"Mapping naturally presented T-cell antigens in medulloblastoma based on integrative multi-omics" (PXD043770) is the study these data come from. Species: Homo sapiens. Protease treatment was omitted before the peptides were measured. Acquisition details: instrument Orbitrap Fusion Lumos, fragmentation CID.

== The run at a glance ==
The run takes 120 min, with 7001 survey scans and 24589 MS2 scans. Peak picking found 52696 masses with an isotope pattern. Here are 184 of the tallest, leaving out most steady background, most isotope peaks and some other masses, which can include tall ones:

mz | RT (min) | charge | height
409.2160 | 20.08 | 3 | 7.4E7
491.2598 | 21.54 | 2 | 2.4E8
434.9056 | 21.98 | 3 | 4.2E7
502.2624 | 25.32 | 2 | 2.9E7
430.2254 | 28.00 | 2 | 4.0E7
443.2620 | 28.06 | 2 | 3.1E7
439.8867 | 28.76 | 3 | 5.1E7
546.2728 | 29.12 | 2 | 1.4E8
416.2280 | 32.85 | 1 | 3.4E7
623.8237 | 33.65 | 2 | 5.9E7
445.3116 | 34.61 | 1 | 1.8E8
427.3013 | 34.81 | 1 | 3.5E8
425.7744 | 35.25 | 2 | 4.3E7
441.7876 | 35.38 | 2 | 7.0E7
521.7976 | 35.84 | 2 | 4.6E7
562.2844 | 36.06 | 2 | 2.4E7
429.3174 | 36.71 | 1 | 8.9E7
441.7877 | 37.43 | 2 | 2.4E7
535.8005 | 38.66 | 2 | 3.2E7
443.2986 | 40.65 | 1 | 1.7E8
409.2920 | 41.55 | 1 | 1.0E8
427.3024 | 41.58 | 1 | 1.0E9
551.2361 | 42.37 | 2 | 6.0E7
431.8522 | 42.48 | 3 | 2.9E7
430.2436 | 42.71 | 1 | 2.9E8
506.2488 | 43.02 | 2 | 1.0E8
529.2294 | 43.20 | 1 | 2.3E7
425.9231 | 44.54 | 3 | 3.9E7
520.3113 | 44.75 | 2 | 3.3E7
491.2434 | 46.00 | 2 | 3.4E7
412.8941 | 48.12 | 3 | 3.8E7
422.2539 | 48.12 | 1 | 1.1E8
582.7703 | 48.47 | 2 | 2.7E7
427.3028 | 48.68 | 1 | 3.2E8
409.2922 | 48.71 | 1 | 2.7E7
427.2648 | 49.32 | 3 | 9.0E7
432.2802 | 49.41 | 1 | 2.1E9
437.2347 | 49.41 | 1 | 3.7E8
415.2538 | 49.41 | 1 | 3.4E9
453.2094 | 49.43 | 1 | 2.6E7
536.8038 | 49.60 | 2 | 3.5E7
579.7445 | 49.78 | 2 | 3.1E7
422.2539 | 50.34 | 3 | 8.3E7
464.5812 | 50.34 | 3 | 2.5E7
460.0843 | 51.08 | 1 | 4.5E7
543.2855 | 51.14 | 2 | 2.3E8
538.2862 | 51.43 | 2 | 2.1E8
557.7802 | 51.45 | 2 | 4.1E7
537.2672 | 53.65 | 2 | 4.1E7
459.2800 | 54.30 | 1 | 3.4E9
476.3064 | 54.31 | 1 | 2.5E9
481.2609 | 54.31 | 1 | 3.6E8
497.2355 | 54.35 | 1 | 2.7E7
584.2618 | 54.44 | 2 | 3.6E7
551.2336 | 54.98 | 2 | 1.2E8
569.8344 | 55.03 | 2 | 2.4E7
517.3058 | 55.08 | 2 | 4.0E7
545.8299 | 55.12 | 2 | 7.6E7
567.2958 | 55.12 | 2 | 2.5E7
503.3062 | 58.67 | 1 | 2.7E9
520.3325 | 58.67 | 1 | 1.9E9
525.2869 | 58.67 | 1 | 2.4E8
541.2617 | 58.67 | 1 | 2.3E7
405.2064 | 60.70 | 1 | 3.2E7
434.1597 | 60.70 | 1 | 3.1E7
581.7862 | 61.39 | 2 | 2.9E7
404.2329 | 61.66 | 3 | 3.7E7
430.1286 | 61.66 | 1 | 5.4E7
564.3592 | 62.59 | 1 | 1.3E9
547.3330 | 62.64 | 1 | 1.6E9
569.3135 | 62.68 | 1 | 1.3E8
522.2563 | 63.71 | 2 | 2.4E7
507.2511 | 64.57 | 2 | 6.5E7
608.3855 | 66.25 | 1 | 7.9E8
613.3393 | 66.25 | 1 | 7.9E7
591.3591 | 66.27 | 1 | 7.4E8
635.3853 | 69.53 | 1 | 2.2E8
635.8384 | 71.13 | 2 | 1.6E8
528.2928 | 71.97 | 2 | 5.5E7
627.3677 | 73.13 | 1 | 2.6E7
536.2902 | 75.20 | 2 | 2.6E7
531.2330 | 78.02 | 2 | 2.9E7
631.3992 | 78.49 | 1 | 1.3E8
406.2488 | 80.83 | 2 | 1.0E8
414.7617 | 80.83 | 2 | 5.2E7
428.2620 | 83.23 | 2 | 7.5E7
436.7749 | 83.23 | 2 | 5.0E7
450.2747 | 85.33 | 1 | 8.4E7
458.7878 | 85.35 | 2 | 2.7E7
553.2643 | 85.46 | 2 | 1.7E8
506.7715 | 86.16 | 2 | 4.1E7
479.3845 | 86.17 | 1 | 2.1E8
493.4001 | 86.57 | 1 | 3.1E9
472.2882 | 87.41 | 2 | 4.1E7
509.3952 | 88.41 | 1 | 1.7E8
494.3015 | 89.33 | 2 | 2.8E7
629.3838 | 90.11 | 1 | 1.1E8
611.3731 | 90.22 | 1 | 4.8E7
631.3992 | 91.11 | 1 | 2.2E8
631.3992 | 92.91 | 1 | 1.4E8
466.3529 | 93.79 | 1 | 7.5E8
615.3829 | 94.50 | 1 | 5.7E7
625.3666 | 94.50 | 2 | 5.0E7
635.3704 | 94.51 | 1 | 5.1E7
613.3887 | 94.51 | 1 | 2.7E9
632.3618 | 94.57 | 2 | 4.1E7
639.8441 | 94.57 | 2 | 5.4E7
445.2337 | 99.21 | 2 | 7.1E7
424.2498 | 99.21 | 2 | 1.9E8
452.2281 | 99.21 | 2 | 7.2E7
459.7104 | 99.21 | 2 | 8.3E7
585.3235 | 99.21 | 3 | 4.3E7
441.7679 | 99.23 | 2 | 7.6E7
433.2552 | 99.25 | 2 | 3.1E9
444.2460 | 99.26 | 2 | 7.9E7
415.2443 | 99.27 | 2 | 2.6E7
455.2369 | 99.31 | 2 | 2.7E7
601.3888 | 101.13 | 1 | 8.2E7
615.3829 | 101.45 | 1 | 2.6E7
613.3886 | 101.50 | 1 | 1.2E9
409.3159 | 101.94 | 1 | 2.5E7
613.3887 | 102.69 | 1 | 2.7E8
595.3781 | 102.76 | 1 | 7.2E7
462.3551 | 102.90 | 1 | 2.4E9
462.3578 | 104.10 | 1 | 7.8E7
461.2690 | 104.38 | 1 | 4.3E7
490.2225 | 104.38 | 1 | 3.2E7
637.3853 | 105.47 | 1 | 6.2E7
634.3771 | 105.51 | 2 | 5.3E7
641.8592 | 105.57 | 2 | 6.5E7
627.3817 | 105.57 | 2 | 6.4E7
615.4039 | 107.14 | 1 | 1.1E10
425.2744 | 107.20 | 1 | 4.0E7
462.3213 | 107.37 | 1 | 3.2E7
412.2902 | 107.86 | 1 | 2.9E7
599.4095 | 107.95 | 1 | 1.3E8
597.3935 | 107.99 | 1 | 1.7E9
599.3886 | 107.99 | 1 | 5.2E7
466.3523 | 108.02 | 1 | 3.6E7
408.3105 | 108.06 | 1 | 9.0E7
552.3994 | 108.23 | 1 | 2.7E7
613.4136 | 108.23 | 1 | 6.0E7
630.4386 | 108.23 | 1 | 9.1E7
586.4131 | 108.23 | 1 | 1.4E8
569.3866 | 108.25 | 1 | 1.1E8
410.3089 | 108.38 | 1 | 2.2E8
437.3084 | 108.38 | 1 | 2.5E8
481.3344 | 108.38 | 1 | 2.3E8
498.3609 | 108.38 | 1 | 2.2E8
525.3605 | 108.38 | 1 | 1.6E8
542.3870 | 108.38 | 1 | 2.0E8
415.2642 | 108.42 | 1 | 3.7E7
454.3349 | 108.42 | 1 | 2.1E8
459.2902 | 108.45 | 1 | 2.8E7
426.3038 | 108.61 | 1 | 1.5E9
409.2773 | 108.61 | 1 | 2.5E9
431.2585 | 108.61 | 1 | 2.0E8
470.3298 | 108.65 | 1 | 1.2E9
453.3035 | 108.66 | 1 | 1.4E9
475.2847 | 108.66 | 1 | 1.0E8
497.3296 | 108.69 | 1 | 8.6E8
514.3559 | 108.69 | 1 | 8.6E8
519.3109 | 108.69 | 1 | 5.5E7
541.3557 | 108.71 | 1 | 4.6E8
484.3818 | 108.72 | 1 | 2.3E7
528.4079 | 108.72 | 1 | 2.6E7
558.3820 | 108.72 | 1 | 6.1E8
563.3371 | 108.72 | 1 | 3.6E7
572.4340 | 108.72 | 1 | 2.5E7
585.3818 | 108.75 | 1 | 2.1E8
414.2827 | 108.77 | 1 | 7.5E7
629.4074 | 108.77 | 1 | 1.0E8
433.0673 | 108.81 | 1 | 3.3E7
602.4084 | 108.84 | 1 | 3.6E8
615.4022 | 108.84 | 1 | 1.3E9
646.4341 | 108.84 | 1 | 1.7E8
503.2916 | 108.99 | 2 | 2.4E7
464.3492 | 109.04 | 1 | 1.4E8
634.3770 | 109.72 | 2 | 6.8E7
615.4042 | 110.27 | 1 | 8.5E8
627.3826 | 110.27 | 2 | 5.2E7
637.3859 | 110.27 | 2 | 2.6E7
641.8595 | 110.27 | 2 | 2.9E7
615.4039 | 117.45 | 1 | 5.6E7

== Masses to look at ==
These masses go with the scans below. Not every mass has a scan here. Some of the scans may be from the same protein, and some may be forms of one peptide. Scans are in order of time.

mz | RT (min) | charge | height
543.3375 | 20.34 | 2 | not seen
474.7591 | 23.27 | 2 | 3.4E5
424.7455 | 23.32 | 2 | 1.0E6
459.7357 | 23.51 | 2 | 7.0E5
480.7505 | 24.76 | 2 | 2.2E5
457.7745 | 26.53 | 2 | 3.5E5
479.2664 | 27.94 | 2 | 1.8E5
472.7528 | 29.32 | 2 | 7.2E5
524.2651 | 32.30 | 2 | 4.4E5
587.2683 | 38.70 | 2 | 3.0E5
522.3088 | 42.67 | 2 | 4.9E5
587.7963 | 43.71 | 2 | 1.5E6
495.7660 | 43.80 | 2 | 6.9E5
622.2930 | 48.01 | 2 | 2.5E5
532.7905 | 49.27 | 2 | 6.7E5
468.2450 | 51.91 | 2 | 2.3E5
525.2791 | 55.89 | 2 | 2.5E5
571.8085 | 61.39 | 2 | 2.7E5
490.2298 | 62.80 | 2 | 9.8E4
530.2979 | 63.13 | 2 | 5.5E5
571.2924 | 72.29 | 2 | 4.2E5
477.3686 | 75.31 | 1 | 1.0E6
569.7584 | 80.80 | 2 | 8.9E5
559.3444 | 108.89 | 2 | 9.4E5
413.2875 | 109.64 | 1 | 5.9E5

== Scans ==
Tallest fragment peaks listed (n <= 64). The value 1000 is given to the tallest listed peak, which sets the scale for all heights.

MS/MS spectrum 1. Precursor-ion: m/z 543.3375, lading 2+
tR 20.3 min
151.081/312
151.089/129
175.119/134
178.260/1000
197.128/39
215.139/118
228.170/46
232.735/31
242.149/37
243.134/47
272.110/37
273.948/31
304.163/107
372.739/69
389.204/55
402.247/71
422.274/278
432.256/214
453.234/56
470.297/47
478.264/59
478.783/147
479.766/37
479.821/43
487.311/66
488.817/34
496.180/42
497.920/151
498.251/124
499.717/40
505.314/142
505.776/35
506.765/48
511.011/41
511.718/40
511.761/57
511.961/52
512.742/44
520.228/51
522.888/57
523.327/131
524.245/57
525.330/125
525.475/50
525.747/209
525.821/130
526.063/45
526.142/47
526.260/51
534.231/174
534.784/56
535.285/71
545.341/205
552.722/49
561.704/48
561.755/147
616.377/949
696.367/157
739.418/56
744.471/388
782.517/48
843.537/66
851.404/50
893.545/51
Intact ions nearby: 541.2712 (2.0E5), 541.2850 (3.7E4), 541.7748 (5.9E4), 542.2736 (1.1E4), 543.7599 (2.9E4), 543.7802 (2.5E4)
ID: EIVKAIKER
Estimated confidence: high
Source protein: Alpha-centractin (ACTR1A, P61163)
Assignments: 616.38 [y5], 744.47 [y6], 422.27 [y7²⁺], 432.26 [y3], 545.34 [y4], 175.12 [y1], 523.33 [b5-H2O], 215.14 [a2], 304.16 [y2], 372.74 [y6²⁺], 843.54 [y7], 893.55 [b8-H2O], 782.52 [b7], 243.13 [b2], 470.30 [b4]

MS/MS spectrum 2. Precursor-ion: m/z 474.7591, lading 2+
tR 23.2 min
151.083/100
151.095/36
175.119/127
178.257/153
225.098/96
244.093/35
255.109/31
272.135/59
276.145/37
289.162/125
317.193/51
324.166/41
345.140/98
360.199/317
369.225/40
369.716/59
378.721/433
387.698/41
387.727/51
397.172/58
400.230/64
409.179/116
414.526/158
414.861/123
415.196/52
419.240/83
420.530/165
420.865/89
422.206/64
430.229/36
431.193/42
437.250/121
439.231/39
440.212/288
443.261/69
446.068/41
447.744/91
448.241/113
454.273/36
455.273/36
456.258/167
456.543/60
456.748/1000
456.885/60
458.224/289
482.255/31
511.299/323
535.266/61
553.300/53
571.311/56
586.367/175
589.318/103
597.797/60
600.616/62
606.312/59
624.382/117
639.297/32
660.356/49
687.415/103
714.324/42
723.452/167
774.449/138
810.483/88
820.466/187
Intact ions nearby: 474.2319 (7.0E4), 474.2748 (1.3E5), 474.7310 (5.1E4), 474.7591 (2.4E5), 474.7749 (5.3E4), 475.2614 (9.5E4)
ID: SSSLLTNAR
Estimated confidence: fairly high
Also possible: SSSLLTANR - very low
Source protein: Protein DBF4 homolog B (DBF4B, Q8NFT6)
Assignments for the first candidate: 378.72 [y7-H2O²⁺], 360.20 [y3], 774.45 [y7], 175.12 [y1], 589.32 [b6], 687.42 [y6], 571.31 [b6-H2O], 387.73 [y7²⁺], 244.09 [b3-H2O]
Another precursor seems to contribute: HSVIPPAAR [z=2] - 225.10 [b2], 317.19 [y3], 324.17 [b3], 437.25 [b4], 511.30 [y5], 624.38 [y6], 723.45 [y7], 810.48 [y8]

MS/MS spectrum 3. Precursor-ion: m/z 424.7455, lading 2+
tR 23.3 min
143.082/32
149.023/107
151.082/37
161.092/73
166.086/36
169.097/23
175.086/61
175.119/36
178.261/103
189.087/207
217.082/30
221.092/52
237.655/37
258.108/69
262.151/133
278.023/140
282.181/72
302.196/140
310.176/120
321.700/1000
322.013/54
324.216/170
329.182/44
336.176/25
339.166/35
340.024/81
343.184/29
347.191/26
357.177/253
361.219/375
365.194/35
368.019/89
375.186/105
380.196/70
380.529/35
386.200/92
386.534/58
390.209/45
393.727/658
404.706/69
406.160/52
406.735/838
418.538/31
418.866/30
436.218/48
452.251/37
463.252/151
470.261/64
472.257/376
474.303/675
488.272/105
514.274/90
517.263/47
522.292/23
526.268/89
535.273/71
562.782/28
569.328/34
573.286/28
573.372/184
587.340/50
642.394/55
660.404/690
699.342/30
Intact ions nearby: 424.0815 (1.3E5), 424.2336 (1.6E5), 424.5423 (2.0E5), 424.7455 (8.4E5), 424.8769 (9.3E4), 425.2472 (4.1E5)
ID: TSSVIVSR
Estimated confidence: high
Source protein: F-box/WD repeat-containing protein 11 (FBXW11, Q9UKB1)
Assignments: 321.70 [y6-H2O²⁺], 660.40 [y6], 474.30 [y4], 361.22 [y3], 357.18 [b4-H2O], 189.09 [b2], 573.37 [y5], 262.15 [y2], 488.27 [b5], 375.19 [b4], 161.09 [a2], 258.11 [b3-H2O], 470.26 [b5-H2O], 642.39 [y6-H2O], 587.34 [b6], 237.66 [y4²⁺], 175.12 [y1], 569.33 [b6-H2O], 347.19 [a4]

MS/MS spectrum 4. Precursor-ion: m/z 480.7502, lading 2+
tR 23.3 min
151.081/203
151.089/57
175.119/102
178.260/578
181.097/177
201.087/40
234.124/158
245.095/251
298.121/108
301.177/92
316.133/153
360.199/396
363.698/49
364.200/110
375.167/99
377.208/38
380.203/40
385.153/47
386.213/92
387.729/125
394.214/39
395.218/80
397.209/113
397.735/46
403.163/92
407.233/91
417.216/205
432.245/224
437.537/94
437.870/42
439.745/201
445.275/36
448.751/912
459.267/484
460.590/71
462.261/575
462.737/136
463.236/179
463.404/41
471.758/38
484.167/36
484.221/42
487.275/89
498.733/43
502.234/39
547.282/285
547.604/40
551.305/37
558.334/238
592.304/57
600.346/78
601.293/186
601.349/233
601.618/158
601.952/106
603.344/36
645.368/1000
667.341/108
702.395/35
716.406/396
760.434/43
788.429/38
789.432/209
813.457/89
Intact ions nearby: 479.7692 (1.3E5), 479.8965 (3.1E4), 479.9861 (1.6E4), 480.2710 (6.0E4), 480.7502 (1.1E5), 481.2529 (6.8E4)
ID: M[Oxidation]PASVVGQR
Estimated confidence: high
Source protein: PHD finger protein 21A (PHF21A, Q96BD5)
Assignments: 645.37 [y6], 448.75 [precursor-CH4SO²⁺], 459.27 [y4], 716.41 [y7], 360.20 [y3], 245.10 [b2], 558.33 [y5], 181.10 [b2-CH4SO], 316.13 [b3], 298.12 [b3-H2O], 175.12 [y1], 375.17 [a4], 403.16 [b4], 407.23 [y8²⁺], 813.46 [y8], 385.15 [b4-H2O], 484.22 [b5-H2O], 502.23 [b5]

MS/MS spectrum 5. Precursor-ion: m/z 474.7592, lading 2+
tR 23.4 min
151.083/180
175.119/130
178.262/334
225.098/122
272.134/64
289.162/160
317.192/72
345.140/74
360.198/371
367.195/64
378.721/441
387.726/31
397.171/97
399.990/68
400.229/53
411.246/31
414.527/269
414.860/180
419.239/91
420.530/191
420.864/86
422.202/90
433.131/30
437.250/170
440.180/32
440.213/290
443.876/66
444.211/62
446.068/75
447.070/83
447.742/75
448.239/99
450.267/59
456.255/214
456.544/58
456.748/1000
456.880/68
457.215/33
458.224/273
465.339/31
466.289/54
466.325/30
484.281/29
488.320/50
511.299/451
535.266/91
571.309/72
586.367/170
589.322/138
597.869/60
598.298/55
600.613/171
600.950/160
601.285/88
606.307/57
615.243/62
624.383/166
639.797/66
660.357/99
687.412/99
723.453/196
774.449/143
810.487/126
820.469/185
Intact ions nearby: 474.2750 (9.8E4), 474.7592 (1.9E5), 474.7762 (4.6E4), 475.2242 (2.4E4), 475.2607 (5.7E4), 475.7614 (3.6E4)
Same precursor as scan 2 and at about the same time. Recurring here: scan 2's b6, y1, y3, y6, y7 and y7²⁺.
ID: SSSLLTNAR
Estimated confidence: fairly high
Source protein: Protein DBF4 homolog B (DBF4B, Q8NFT6)
Assignments: 378.72 [y7-H2O²⁺], 360.20 [y3], 774.45 [y7], 589.32 [b6], 175.12 [y1], 687.41 [y6], 571.31 [b6-H2O], 387.73 [y7²⁺]
Another precursor seems to contribute: HSVIPPAAR [z=2] - 225.10 [b2], 317.19 [y3], 437.25 [b4], 511.30 [y5], 624.38 [y6], 723.45 [y7], 810.49 [y8]

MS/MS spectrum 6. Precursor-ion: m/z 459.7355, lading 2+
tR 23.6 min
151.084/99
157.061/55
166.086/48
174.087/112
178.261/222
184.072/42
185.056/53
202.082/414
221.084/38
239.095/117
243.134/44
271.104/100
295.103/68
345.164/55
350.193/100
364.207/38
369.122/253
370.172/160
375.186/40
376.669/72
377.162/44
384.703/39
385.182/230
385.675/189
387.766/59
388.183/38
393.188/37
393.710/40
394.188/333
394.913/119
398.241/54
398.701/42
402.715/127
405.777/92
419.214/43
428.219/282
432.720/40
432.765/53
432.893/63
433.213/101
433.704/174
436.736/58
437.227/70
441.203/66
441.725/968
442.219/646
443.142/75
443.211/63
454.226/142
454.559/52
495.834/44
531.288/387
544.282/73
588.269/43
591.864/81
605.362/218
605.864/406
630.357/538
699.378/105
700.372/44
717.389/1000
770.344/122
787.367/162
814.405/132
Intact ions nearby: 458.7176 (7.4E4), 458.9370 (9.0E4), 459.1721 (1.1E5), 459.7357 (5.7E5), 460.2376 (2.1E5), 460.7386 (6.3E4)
ID: NSSVRNEL
Estimated confidence: high
Source protein: Centromere protein C (CENPC, Q03188)
Assignments: 717.39 [y6], 630.36 [y5], 202.08 [b2], 531.29 [y4], 394.19 [b7²⁺], 385.18 [b7-H2O²⁺], 385.68 [b7-NH3²⁺], 787.37 [b7], 370.17 [b4-H2O], 402.72 [y7²⁺], 770.34 [b7-NH3], 174.09 [a2], 699.38 [y6-H2O], 350.19 [y6-H2O²⁺], 271.10 [b3-H2O], 544.28 [b5], 185.06 [b2-NH3], 243.13 [y2-H2O], 184.07 [b2-H2O], 393.71 [y7-H2O²⁺], 375.19 [y3], 388.18 [b4]

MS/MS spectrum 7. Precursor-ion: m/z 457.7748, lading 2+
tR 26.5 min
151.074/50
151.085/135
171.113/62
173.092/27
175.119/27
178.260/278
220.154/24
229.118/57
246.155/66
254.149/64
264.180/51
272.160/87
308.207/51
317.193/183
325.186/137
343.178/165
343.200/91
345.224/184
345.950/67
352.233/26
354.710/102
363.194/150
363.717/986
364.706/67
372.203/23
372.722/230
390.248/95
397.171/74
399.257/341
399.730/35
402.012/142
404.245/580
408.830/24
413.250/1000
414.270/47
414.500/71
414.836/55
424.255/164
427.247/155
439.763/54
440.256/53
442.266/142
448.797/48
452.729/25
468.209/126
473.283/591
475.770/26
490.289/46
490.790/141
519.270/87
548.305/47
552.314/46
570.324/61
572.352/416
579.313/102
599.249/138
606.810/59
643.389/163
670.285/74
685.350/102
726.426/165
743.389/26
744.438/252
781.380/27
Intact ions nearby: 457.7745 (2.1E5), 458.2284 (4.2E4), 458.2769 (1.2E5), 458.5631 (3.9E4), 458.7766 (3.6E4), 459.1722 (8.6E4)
ID: VATAVQRVA
Estimated confidence: high
Source protein: Exocyst complex component 3 (EXOC3, O60645)
Assignments: 413.25 [b8²⁺], 363.72 [b7²⁺], 473.28 [y4], 404.25 [b8-H2O²⁺], 572.35 [y5], 744.44 [y7], 372.72 [y7²⁺], 345.22 [y3], 726.43 [b7], 424.26 [b5-H2O], 643.39 [y6], 442.27 [b5], 325.19 [b4-H2O], 354.71 [b7-H2O²⁺], 343.20 [b4], 272.16 [b3], 254.15 [b3-H2O], 171.11 [b2], 570.32 [b6], 414.27 [a5], 552.31 [b6-H2O], 399.73 [y8-NH3²⁺], 173.09 [AT internal]

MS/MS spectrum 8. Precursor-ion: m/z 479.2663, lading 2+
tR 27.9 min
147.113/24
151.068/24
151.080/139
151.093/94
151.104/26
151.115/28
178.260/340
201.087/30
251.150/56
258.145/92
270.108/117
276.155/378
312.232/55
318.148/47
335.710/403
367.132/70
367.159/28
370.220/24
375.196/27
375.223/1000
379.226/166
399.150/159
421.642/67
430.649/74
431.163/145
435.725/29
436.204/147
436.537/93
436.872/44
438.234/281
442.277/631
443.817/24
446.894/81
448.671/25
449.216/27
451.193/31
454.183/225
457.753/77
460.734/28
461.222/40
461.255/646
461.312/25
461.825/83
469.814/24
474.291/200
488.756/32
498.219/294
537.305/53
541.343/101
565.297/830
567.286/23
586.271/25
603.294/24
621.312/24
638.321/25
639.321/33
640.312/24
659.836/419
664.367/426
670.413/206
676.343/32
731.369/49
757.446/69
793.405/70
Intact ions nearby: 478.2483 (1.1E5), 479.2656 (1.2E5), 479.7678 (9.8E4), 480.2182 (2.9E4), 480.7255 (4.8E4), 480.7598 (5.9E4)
ID: EASPVVVEK
Estimated confidence: high
Source protein: Inactive histone-lysine N-methyltransferase 2E (KMT2E, Q8IZD2)
Assignments: 375.22 [y3], 565.30 [b6-H2O], 664.37 [b7-H2O], 335.71 [y6²⁺], 276.16 [y2], 670.41 [y6], 474.29 [y4], 379.23 [y7²⁺], 270.11 [b3-H2O], 258.15 [y2-H2O], 793.41 [b8-H2O], 757.45 [y7], 201.09 [b2], 367.16 [b4-H2O], 147.11 [y1], 370.22 [y7-H2O²⁺]

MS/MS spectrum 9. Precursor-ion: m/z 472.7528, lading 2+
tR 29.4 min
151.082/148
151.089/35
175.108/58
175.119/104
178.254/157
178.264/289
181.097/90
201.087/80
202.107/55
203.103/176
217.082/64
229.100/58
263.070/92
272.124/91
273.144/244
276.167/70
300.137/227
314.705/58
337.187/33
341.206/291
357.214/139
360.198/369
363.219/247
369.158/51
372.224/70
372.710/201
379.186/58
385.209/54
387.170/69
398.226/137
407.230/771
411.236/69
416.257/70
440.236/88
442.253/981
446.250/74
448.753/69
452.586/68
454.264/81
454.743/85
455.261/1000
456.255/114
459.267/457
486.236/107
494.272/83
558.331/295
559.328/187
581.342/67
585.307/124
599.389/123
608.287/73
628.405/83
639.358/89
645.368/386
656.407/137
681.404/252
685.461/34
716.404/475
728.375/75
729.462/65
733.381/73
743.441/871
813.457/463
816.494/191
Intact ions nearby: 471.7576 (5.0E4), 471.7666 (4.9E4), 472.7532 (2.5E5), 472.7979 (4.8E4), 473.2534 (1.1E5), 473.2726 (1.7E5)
Against scan 4, this peptide measures about 15.99 Da lighter. Shared peaks include that scan's y1, y3, y4, y5, y6, y7, y8 and y8²⁺. Moved by the same mass: that scan's b2 to 229.10, b3 to 300.14, b4 to 387.17, b5 to 486.24.
ID: MPASVVGQR
Estimated confidence: high
Source protein: PHD finger protein 21A (PHF21A, Q96BD5)
Assignments: 407.23 [y8²⁺], 716.40 [y7], 813.46 [y8], 459.27 [y4], 645.37 [y6], 360.20 [y3], 558.33 [y5], 300.14 [b3], 357.21 [ASVV internal], 398.23 [y8-H2O²⁺], 585.31 [b6], 486.24 [b5], 175.12 [y1], 454.26 [PASVV internal], 387.17 [b4], 229.10 [b2], 369.16 [b4-H2O]

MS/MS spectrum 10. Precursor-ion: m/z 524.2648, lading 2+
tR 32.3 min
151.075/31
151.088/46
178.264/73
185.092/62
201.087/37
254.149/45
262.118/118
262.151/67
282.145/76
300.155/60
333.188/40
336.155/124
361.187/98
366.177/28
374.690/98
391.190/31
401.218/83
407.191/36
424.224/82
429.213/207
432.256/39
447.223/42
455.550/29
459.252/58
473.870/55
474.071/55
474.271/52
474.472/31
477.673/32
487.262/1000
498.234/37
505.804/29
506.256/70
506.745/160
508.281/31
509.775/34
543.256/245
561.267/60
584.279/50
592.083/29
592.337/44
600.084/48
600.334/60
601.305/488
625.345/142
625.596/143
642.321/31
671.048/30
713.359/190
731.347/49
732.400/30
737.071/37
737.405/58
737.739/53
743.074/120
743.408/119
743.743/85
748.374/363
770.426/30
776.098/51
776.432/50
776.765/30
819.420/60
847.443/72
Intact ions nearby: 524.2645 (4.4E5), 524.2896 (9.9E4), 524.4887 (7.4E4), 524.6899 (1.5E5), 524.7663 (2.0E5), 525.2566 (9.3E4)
ID: EAVFNPQSR
Estimated confidence: high
Source protein: Cullin-7 (CUL7, Q14999)
Assignments: 487.26 [y4], 601.31 [y5], 748.37 [y6], 543.26 [b5-H2O], 429.21 [b4-H2O], 262.12 [FN internal], 361.19 [VFN internal], 374.69 [y6²⁺], 424.22 [y7²⁺], 282.15 [b3-H2O], 847.44 [y7], 262.15 [y2], 300.16 [b3], 561.27 [b5], 584.28 [y5-NH3], 731.35 [y6-NH3], 447.22 [b4], 201.09 [b2], 366.18 [y6-NH3²⁺]

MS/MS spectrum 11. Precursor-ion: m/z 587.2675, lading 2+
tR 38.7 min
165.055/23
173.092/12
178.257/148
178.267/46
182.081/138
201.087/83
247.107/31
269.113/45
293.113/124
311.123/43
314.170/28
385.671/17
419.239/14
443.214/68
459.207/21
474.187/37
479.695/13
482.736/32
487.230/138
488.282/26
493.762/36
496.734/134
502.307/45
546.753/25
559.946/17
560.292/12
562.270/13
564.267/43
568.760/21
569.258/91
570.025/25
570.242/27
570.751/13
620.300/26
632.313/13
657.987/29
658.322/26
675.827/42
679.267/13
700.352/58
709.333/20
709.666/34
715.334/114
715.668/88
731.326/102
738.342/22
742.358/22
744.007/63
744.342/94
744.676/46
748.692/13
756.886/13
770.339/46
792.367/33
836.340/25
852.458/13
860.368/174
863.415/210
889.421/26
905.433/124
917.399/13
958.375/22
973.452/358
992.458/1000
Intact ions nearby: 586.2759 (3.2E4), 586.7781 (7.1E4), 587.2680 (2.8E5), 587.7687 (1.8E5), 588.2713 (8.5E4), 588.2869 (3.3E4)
ID: AEIEKEYEY
Estimated confidence: high
Source protein: Multivesicular body subunit 12B (MVB12B, Q9H7P6)
Assignments: 992.46 [b8], 973.45 [y7], 863.42 [b7], 860.37 [y6], 182.08 [y1], 487.23 [y7²⁺], 496.73 [b8²⁺], 293.11 [y2-H2O], 731.33 [y5], 201.09 [b2], 443.21 [b4], 700.35 [b6], 311.12 [y2], 474.19 [y3], 314.17 [b3], 173.09 [a2]

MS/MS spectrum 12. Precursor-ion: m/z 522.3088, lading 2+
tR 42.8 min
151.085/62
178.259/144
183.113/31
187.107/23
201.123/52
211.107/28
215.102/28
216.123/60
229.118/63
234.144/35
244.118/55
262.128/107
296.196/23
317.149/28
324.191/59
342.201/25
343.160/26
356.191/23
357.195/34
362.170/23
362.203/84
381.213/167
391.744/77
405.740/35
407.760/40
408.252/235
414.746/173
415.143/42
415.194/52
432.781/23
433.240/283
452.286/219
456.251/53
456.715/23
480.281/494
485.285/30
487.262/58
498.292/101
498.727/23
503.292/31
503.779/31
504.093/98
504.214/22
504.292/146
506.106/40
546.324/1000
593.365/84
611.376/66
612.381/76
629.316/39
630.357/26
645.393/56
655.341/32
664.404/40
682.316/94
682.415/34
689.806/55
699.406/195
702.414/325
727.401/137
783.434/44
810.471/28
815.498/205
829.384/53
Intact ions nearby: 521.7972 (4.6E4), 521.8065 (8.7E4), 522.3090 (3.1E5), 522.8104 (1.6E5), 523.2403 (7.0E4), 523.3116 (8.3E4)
ID: EVIGVLAQSK
Estimated confidence: high
Source protein: Protein furry homolog-like (FRYL, O94915)
Assignments: 546.32 [y5], 480.28 [b5-H2O], 702.41 [y7], 433.24 [y4], 408.25 [y8²⁺], 815.50 [y8], 381.21 [b4-H2O], 498.29 [b5], 362.20 [y3], 593.37 [b6-H2O], 611.38 [b6], 229.12 [b2], 324.19 [b3-H2O], 645.39 [y6], 201.12 [a2], 664.40 [b7-H2O], 234.14 [y2], 682.42 [b7], 211.11 [b2-H2O], 810.47 [b8], 342.20 [b3]

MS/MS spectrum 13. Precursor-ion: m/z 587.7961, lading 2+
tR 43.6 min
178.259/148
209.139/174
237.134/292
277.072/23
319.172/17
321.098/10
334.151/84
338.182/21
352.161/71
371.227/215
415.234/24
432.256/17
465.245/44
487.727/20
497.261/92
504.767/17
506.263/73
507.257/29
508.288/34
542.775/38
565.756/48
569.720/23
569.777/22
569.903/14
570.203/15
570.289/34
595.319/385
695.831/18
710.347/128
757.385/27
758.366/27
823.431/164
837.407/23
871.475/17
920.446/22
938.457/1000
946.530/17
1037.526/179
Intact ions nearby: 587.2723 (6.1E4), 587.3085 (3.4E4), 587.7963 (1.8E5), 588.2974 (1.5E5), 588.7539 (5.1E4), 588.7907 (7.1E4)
ID: HVDLDSGLRY
Estimated confidence: high
Source protein: Zinc finger CCHC domain-containing protein 14 (ZCCHC14, Q8WYQ9)
Assignments: 938.46 [y8], 595.32 [y5], 237.13 [b2], 1037.53 [y9], 209.14 [a2], 823.43 [y7], 710.35 [y6], 497.26 [b9²⁺], 352.16 [b3], 465.25 [b4], 508.29 [y4], 837.41 [b8], 920.45 [y8-H2O], 338.18 [y2]

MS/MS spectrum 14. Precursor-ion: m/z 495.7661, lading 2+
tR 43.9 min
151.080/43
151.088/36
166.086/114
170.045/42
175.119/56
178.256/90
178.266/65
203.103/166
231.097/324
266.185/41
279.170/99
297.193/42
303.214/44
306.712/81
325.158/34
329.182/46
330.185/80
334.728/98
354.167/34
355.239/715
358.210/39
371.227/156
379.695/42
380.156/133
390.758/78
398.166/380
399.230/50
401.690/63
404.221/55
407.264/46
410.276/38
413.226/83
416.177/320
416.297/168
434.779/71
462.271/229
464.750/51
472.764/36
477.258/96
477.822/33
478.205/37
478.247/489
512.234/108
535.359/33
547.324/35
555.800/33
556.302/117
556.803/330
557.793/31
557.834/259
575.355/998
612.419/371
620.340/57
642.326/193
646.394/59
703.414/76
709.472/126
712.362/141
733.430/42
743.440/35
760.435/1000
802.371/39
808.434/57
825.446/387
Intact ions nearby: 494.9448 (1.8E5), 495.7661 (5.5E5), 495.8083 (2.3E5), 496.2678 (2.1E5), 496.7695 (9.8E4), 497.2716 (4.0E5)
ID: TEGGAPAKLF
Estimated confidence: high
Source protein: Tensin-1 (TNS1, Q9HBL0)
Assignments: 760.44 [y8], 575.36 [y5], 825.45 [b9], 398.17 [b5-H2O], 231.10 [b2], 416.18 [b5], 203.10 [a2], 712.36 [b8], 166.09 [y1], 279.17 [y2], 413.23 [b9²⁺], 703.41 [y7], 646.39 [y6], 404.22 [b9-H2O²⁺], 407.26 [y3], 297.19 [PAK internal], 410.28 [PAKL internal]

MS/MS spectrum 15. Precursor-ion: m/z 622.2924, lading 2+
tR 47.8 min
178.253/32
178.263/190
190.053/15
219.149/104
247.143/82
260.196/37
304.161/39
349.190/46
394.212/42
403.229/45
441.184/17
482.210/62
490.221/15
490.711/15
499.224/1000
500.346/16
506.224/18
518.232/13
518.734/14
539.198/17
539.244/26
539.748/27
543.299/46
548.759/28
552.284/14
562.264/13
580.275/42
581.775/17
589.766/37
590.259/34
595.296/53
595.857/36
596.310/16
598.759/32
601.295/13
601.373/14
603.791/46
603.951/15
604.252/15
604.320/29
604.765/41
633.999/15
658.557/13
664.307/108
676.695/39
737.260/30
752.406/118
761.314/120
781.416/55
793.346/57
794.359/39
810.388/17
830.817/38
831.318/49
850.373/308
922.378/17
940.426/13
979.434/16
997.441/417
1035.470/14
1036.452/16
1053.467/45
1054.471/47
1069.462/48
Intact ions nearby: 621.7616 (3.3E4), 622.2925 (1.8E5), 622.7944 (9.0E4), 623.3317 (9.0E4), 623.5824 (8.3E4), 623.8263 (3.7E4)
ID: FVFGENM[Oxidation]VER
Estimated confidence: high
Source protein: Ran-binding protein 3-like (RANBP3L, Q86VV4)
Assignments: 499.22 [y8²⁺], 997.44 [y8], 850.37 [y7], 664.31 [y5], 219.15 [a2], 247.14 [b2], 793.35 [y6], 1069.46 [b9], 403.23 [y3], 580.28 [b5], 394.21 [b3], 304.16 [y2], 548.76 [y9²⁺], 539.75 [y9-H2O²⁺], 979.43 [y8-H2O], 490.71 [y8-NH3²⁺], 490.22 [y8-H2O²⁺], 552.28 [a5], 562.26 [b5-H2O], 940.43 [b8]

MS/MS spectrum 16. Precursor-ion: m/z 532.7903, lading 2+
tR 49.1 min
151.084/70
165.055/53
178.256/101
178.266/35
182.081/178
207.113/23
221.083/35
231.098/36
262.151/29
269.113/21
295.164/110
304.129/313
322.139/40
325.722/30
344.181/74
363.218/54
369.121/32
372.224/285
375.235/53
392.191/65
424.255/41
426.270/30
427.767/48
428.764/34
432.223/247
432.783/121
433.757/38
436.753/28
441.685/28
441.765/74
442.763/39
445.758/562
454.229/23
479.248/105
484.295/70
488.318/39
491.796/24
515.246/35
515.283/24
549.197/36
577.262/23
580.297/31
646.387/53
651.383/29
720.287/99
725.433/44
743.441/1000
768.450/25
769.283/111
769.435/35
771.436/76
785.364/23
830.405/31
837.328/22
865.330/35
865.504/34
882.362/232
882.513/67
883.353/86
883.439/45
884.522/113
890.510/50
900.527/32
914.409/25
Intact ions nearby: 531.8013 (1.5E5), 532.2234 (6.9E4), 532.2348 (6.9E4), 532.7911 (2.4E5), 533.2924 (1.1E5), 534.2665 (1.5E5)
ID: SSFPGTIISR
Estimated confidence: high
Source protein: Integrator complex subunit 5 (INTS5, Q6P9B9)
Assignments: 743.44 [y7], 445.76 [y8²⁺], 304.13 [b3-H2O], 372.22 [y7²⁺], 363.22 [y7-H2O²⁺], 375.24 [y3], 646.39 [y6], 890.51 [y8], 725.43 [y7-H2O], 322.14 [b3], 488.32 [y4], 262.15 [y2], 436.75 [y8-H2O²⁺], 577.26 [b6]

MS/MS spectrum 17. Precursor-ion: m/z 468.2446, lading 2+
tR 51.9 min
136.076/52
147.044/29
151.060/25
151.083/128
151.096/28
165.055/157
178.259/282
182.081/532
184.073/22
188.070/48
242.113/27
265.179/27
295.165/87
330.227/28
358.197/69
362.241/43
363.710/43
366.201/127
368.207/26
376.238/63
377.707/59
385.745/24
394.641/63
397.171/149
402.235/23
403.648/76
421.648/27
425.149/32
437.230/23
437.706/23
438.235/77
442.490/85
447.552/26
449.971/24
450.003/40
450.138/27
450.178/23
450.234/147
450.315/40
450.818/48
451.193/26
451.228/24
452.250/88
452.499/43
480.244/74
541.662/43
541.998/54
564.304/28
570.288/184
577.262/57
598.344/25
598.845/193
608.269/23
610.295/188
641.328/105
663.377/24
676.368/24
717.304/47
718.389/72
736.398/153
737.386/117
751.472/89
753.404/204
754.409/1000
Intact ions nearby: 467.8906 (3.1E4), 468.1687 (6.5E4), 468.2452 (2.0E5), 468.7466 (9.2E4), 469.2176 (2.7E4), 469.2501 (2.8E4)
ID: ATSPVNAIY
Estimated confidence: high
Source protein: Neurofascin (NFASC, O94856)
Assignments: 754.41 [b8], 182.08 [y1], 570.29 [b6], 736.40 [b8-H2O], 366.20 [y3], 737.39 [b8-NH3], 641.33 [b7], 295.17 [y2], 438.24 [b5-H2O], 480.24 [y4], 136.08 [Y immonium], 242.11 [b3-H2O], 676.37 [y6]

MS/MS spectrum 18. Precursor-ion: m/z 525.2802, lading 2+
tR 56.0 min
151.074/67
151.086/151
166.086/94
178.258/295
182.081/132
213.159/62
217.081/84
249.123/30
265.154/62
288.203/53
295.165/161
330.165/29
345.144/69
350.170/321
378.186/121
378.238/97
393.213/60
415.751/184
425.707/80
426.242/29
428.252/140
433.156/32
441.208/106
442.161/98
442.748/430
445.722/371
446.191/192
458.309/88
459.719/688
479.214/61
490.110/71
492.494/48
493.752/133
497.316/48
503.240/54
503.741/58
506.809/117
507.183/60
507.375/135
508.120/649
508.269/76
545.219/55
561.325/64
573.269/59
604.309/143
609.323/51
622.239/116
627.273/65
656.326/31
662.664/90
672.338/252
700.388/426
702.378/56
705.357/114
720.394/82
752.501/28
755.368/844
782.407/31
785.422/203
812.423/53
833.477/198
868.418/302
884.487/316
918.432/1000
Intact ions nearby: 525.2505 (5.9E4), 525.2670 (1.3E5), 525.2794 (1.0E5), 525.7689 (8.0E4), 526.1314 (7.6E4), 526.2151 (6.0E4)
ID: SEIKLEPSF
Estimated confidence: high
Source protein: ATM interactor (ATMIN, O43313)
Assignments: 700.39 [b6], 350.17 [y3], 833.48 [y7], 166.09 [y1], 217.08 [b2], 720.39 [y6], 479.21 [y4], 702.38 [y6-H2O], 330.17 [b3]
Another precursor seems to contribute: QVYGGVTYY [z=2] - 182.08 [y1], 345.14 [y2], 446.19 [y3], 604.31 [b6], 705.36 [b7], 868.42 [b8]

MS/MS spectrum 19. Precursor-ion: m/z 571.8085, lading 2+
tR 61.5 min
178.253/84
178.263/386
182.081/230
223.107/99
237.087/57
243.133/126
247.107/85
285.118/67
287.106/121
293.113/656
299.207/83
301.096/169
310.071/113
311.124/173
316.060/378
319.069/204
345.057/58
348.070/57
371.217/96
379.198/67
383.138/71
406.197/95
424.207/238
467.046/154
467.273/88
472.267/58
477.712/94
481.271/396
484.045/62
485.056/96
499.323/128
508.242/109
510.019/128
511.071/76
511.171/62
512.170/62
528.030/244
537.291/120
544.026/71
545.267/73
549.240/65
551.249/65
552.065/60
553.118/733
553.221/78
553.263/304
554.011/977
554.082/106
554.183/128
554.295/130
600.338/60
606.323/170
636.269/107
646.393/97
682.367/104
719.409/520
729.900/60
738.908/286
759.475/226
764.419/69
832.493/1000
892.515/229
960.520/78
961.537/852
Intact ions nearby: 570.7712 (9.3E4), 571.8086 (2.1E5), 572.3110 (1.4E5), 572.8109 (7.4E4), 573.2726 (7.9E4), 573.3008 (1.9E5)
ID: SYKNLLLEY
Estimated confidence: high
Source protein: GRIP and coiled-coil domain-containing protein 2 (GCC2, Q8IWJ2)
Assignments: 832.49 [b7], 961.54 [b8], 293.11 [y2-H2O], 719.41 [b6], 481.27 [b8²⁺], 424.21 [y3], 182.08 [y1], 892.52 [y7], 311.12 [y2], 606.32 [b5], 243.13 [LE internal], 537.29 [y4], 223.11 [a2], 406.20 [y3-H2O], 764.42 [y6], 379.20 [b3], 472.27 [b8-H2O²⁺]

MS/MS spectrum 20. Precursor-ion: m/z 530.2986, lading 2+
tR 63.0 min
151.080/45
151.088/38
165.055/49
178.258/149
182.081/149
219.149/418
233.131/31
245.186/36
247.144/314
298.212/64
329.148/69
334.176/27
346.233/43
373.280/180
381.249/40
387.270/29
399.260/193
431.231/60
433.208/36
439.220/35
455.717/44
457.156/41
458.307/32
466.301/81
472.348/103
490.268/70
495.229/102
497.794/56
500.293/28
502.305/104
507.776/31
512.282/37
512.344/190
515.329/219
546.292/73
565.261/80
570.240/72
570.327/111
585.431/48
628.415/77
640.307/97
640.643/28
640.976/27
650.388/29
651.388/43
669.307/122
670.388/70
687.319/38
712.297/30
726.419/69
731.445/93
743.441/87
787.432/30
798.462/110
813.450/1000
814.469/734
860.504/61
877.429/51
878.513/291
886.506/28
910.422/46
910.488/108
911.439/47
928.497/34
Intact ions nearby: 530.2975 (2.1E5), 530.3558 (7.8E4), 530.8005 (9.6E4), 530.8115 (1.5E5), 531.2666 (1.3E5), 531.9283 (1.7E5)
ID: FVSGVKIFY
Estimated confidence: high
Source protein: S-adenosyl-L-methionine-dependent tRNA 4-demethylwyosine synthase TYW1 (TYW1, Q9NV66)
Assignments: 813.45 [y7], 219.15 [a2], 247.14 [b2], 878.51 [b8], 182.08 [y1], 570.33 [y4], 731.45 [b7], 490.27 [b5], 329.15 [y2], 726.42 [y6], 860.50 [b8-H2O], 334.18 [b3]

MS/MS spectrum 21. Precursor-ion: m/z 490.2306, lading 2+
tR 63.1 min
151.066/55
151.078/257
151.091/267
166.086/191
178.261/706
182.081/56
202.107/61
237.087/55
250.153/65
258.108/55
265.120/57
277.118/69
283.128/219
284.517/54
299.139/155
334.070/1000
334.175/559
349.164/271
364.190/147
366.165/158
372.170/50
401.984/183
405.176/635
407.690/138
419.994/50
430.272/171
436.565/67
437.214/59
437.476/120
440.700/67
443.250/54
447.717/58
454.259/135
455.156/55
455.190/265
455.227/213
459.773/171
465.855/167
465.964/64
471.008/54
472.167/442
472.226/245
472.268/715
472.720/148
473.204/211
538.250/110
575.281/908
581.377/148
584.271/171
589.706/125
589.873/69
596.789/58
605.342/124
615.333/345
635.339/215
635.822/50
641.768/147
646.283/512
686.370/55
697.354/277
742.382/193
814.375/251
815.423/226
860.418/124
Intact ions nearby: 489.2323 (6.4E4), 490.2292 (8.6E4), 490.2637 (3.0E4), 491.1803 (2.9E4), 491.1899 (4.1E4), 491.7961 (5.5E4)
ID: QEFPGSPAF
Estimated confidence: fairly high
Source protein: Cytosolic Fe-S cluster assembly factor NUBP2 (NUBP2, Q9Y5Y2)
Assignments: 575.28 [y6], 405.18 [b3], 334.18 [y3], 646.28 [b6], 814.38 [b8], 166.09 [y1], 258.11 [b2]
Another precursor seems to contribute: TEVITAAEF [z=2] - 366.17 [y3], 443.25 [b4], 538.25 [y5], 615.33 [b6], 686.37 [b7]

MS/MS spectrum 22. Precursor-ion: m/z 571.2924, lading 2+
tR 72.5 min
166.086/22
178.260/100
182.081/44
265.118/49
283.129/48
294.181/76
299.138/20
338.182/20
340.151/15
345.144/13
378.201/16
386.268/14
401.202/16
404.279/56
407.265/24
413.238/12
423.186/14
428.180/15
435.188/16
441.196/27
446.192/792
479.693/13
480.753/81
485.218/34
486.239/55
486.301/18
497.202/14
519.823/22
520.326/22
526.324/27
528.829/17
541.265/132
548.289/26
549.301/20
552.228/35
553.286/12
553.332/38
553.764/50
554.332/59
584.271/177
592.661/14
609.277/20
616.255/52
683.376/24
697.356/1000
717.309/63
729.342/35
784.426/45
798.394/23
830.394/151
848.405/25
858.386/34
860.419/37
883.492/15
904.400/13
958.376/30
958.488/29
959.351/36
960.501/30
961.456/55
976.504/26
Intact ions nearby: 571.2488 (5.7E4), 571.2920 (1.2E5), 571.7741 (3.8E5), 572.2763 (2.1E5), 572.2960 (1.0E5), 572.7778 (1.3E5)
ID: GILELMM[Oxidation]RY
Estimated confidence: fairly high
Also possible: GILELM[Oxidation]MRY - very low
Source protein: Calcineurin-binding protein cabin-1 (CABIN1, Q9Y6J0)
Assignments for the first candidate: 480.75 [b8²⁺], 486.24 [y7²⁺], 616.26 [y4], 182.08 [y1], 729.34 [y5], 858.39 [y6], 485.22 [y3], 960.50 [b8], 526.32 [b5], 338.18 [y2], 413.24 [b4]
Another precursor seems to contribute: EEVTEFLKF [z=2] - 166.09 [y1], 294.18 [y2], 407.27 [y3], 554.33 [y4], 683.38 [y5], 784.43 [y6], 848.41 [b7], 883.49 [y7], 976.50 [b8]

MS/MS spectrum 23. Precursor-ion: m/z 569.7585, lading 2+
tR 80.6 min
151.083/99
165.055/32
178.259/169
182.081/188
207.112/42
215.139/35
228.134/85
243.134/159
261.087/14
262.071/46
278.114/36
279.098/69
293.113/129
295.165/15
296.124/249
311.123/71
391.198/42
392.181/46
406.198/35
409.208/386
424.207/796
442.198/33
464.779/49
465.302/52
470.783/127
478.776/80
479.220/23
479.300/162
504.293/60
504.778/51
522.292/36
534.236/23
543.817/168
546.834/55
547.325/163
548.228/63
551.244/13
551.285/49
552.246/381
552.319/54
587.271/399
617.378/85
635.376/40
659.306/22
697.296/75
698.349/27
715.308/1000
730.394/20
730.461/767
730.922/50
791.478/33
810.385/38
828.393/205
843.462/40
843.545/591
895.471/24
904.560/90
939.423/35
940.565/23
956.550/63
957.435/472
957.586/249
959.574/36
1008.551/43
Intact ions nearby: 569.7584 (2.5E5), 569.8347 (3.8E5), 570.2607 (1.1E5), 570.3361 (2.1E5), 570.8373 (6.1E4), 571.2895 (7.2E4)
ID: SYGPFYLEY
Estimated confidence: high
Source protein: AKT-interacting protein (AKTIP, Q9H8T0)
Assignments: 715.31 [b6], 424.21 [y3], 957.44 [b8], 587.27 [y4], 552.25 [b5], 828.39 [b7], 182.08 [y1], 243.13 [LE internal], 293.11 [y2-H2O], 697.30 [b6-H2O], 311.12 [y2], 810.39 [b7-H2O], 215.14 [LE-CO internal], 406.20 [y3-H2O], 939.42 [b8-H2O], 534.24 [b5-H2O]
Another precursor seems to contribute: SFIRLLLNY [z=2] - 296.12 [y2], 409.21 [y3], 504.29 [b4], 522.29 [y4], 617.38 [b5], 635.38 [y5], 730.46 [b6], 791.48 [y6], 843.55 [b7], 904.56 [y7], 957.59 [b8]

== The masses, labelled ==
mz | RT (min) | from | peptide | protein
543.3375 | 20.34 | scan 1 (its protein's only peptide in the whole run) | EIVKAIKER | ACTR1A (rests on one peptide)
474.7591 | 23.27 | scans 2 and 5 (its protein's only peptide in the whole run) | SSSLLTNAR | DBF4B (rests on one peptide)
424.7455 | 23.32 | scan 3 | TSSVIVSR | FBXW11
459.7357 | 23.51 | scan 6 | NSSVRNEL | CENPC
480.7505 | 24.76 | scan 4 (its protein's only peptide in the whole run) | M[Oxidation]PASVVGQR | PHF21A (rests on one peptide)
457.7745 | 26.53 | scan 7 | VATAVQRVA | EXOC3
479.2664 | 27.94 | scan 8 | EASPVVVEK | KMT2E
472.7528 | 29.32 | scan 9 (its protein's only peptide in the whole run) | MPASVVGQR | PHF21A (rests on one peptide)
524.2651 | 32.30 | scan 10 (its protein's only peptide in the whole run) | EAVFNPQSR | CUL7 (rests on one peptide)
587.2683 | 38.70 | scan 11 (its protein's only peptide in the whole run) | AEIEKEYEY | MVB12B (rests on one peptide)
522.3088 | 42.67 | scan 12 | EVIGVLAQSK | FRYL
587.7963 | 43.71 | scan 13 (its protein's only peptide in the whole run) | HVDLDSGLRY | ZCCHC14 (rests on one peptide)
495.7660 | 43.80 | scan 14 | TEGGAPAKLF | TNS1
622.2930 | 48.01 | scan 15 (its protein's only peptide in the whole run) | FVFGENM[Oxidation]VER | RANBP3L (rests on one peptide)
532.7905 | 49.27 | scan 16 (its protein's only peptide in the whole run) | SSFPGTIISR | INTS5 (rests on one peptide)
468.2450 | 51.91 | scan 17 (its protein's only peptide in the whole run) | ATSPVNAIY | NFASC (rests on one peptide)
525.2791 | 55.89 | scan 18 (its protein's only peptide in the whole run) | SEIKLEPSF | ATMIN (rests on one peptide)
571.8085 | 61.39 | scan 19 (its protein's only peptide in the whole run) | SYKNLLLEY | GCC2 (rests on one peptide)
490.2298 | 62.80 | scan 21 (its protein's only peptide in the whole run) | QEFPGSPAF | NUBP2 (rests on one peptide)
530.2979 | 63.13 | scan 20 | FVSGVKIFY | TYW1
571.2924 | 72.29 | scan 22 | GILELMM[Oxidation]RY (site uncertain) | CABIN1
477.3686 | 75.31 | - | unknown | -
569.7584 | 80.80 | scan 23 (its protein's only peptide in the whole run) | SYGPFYLEY | AKTIP (rests on one peptide)
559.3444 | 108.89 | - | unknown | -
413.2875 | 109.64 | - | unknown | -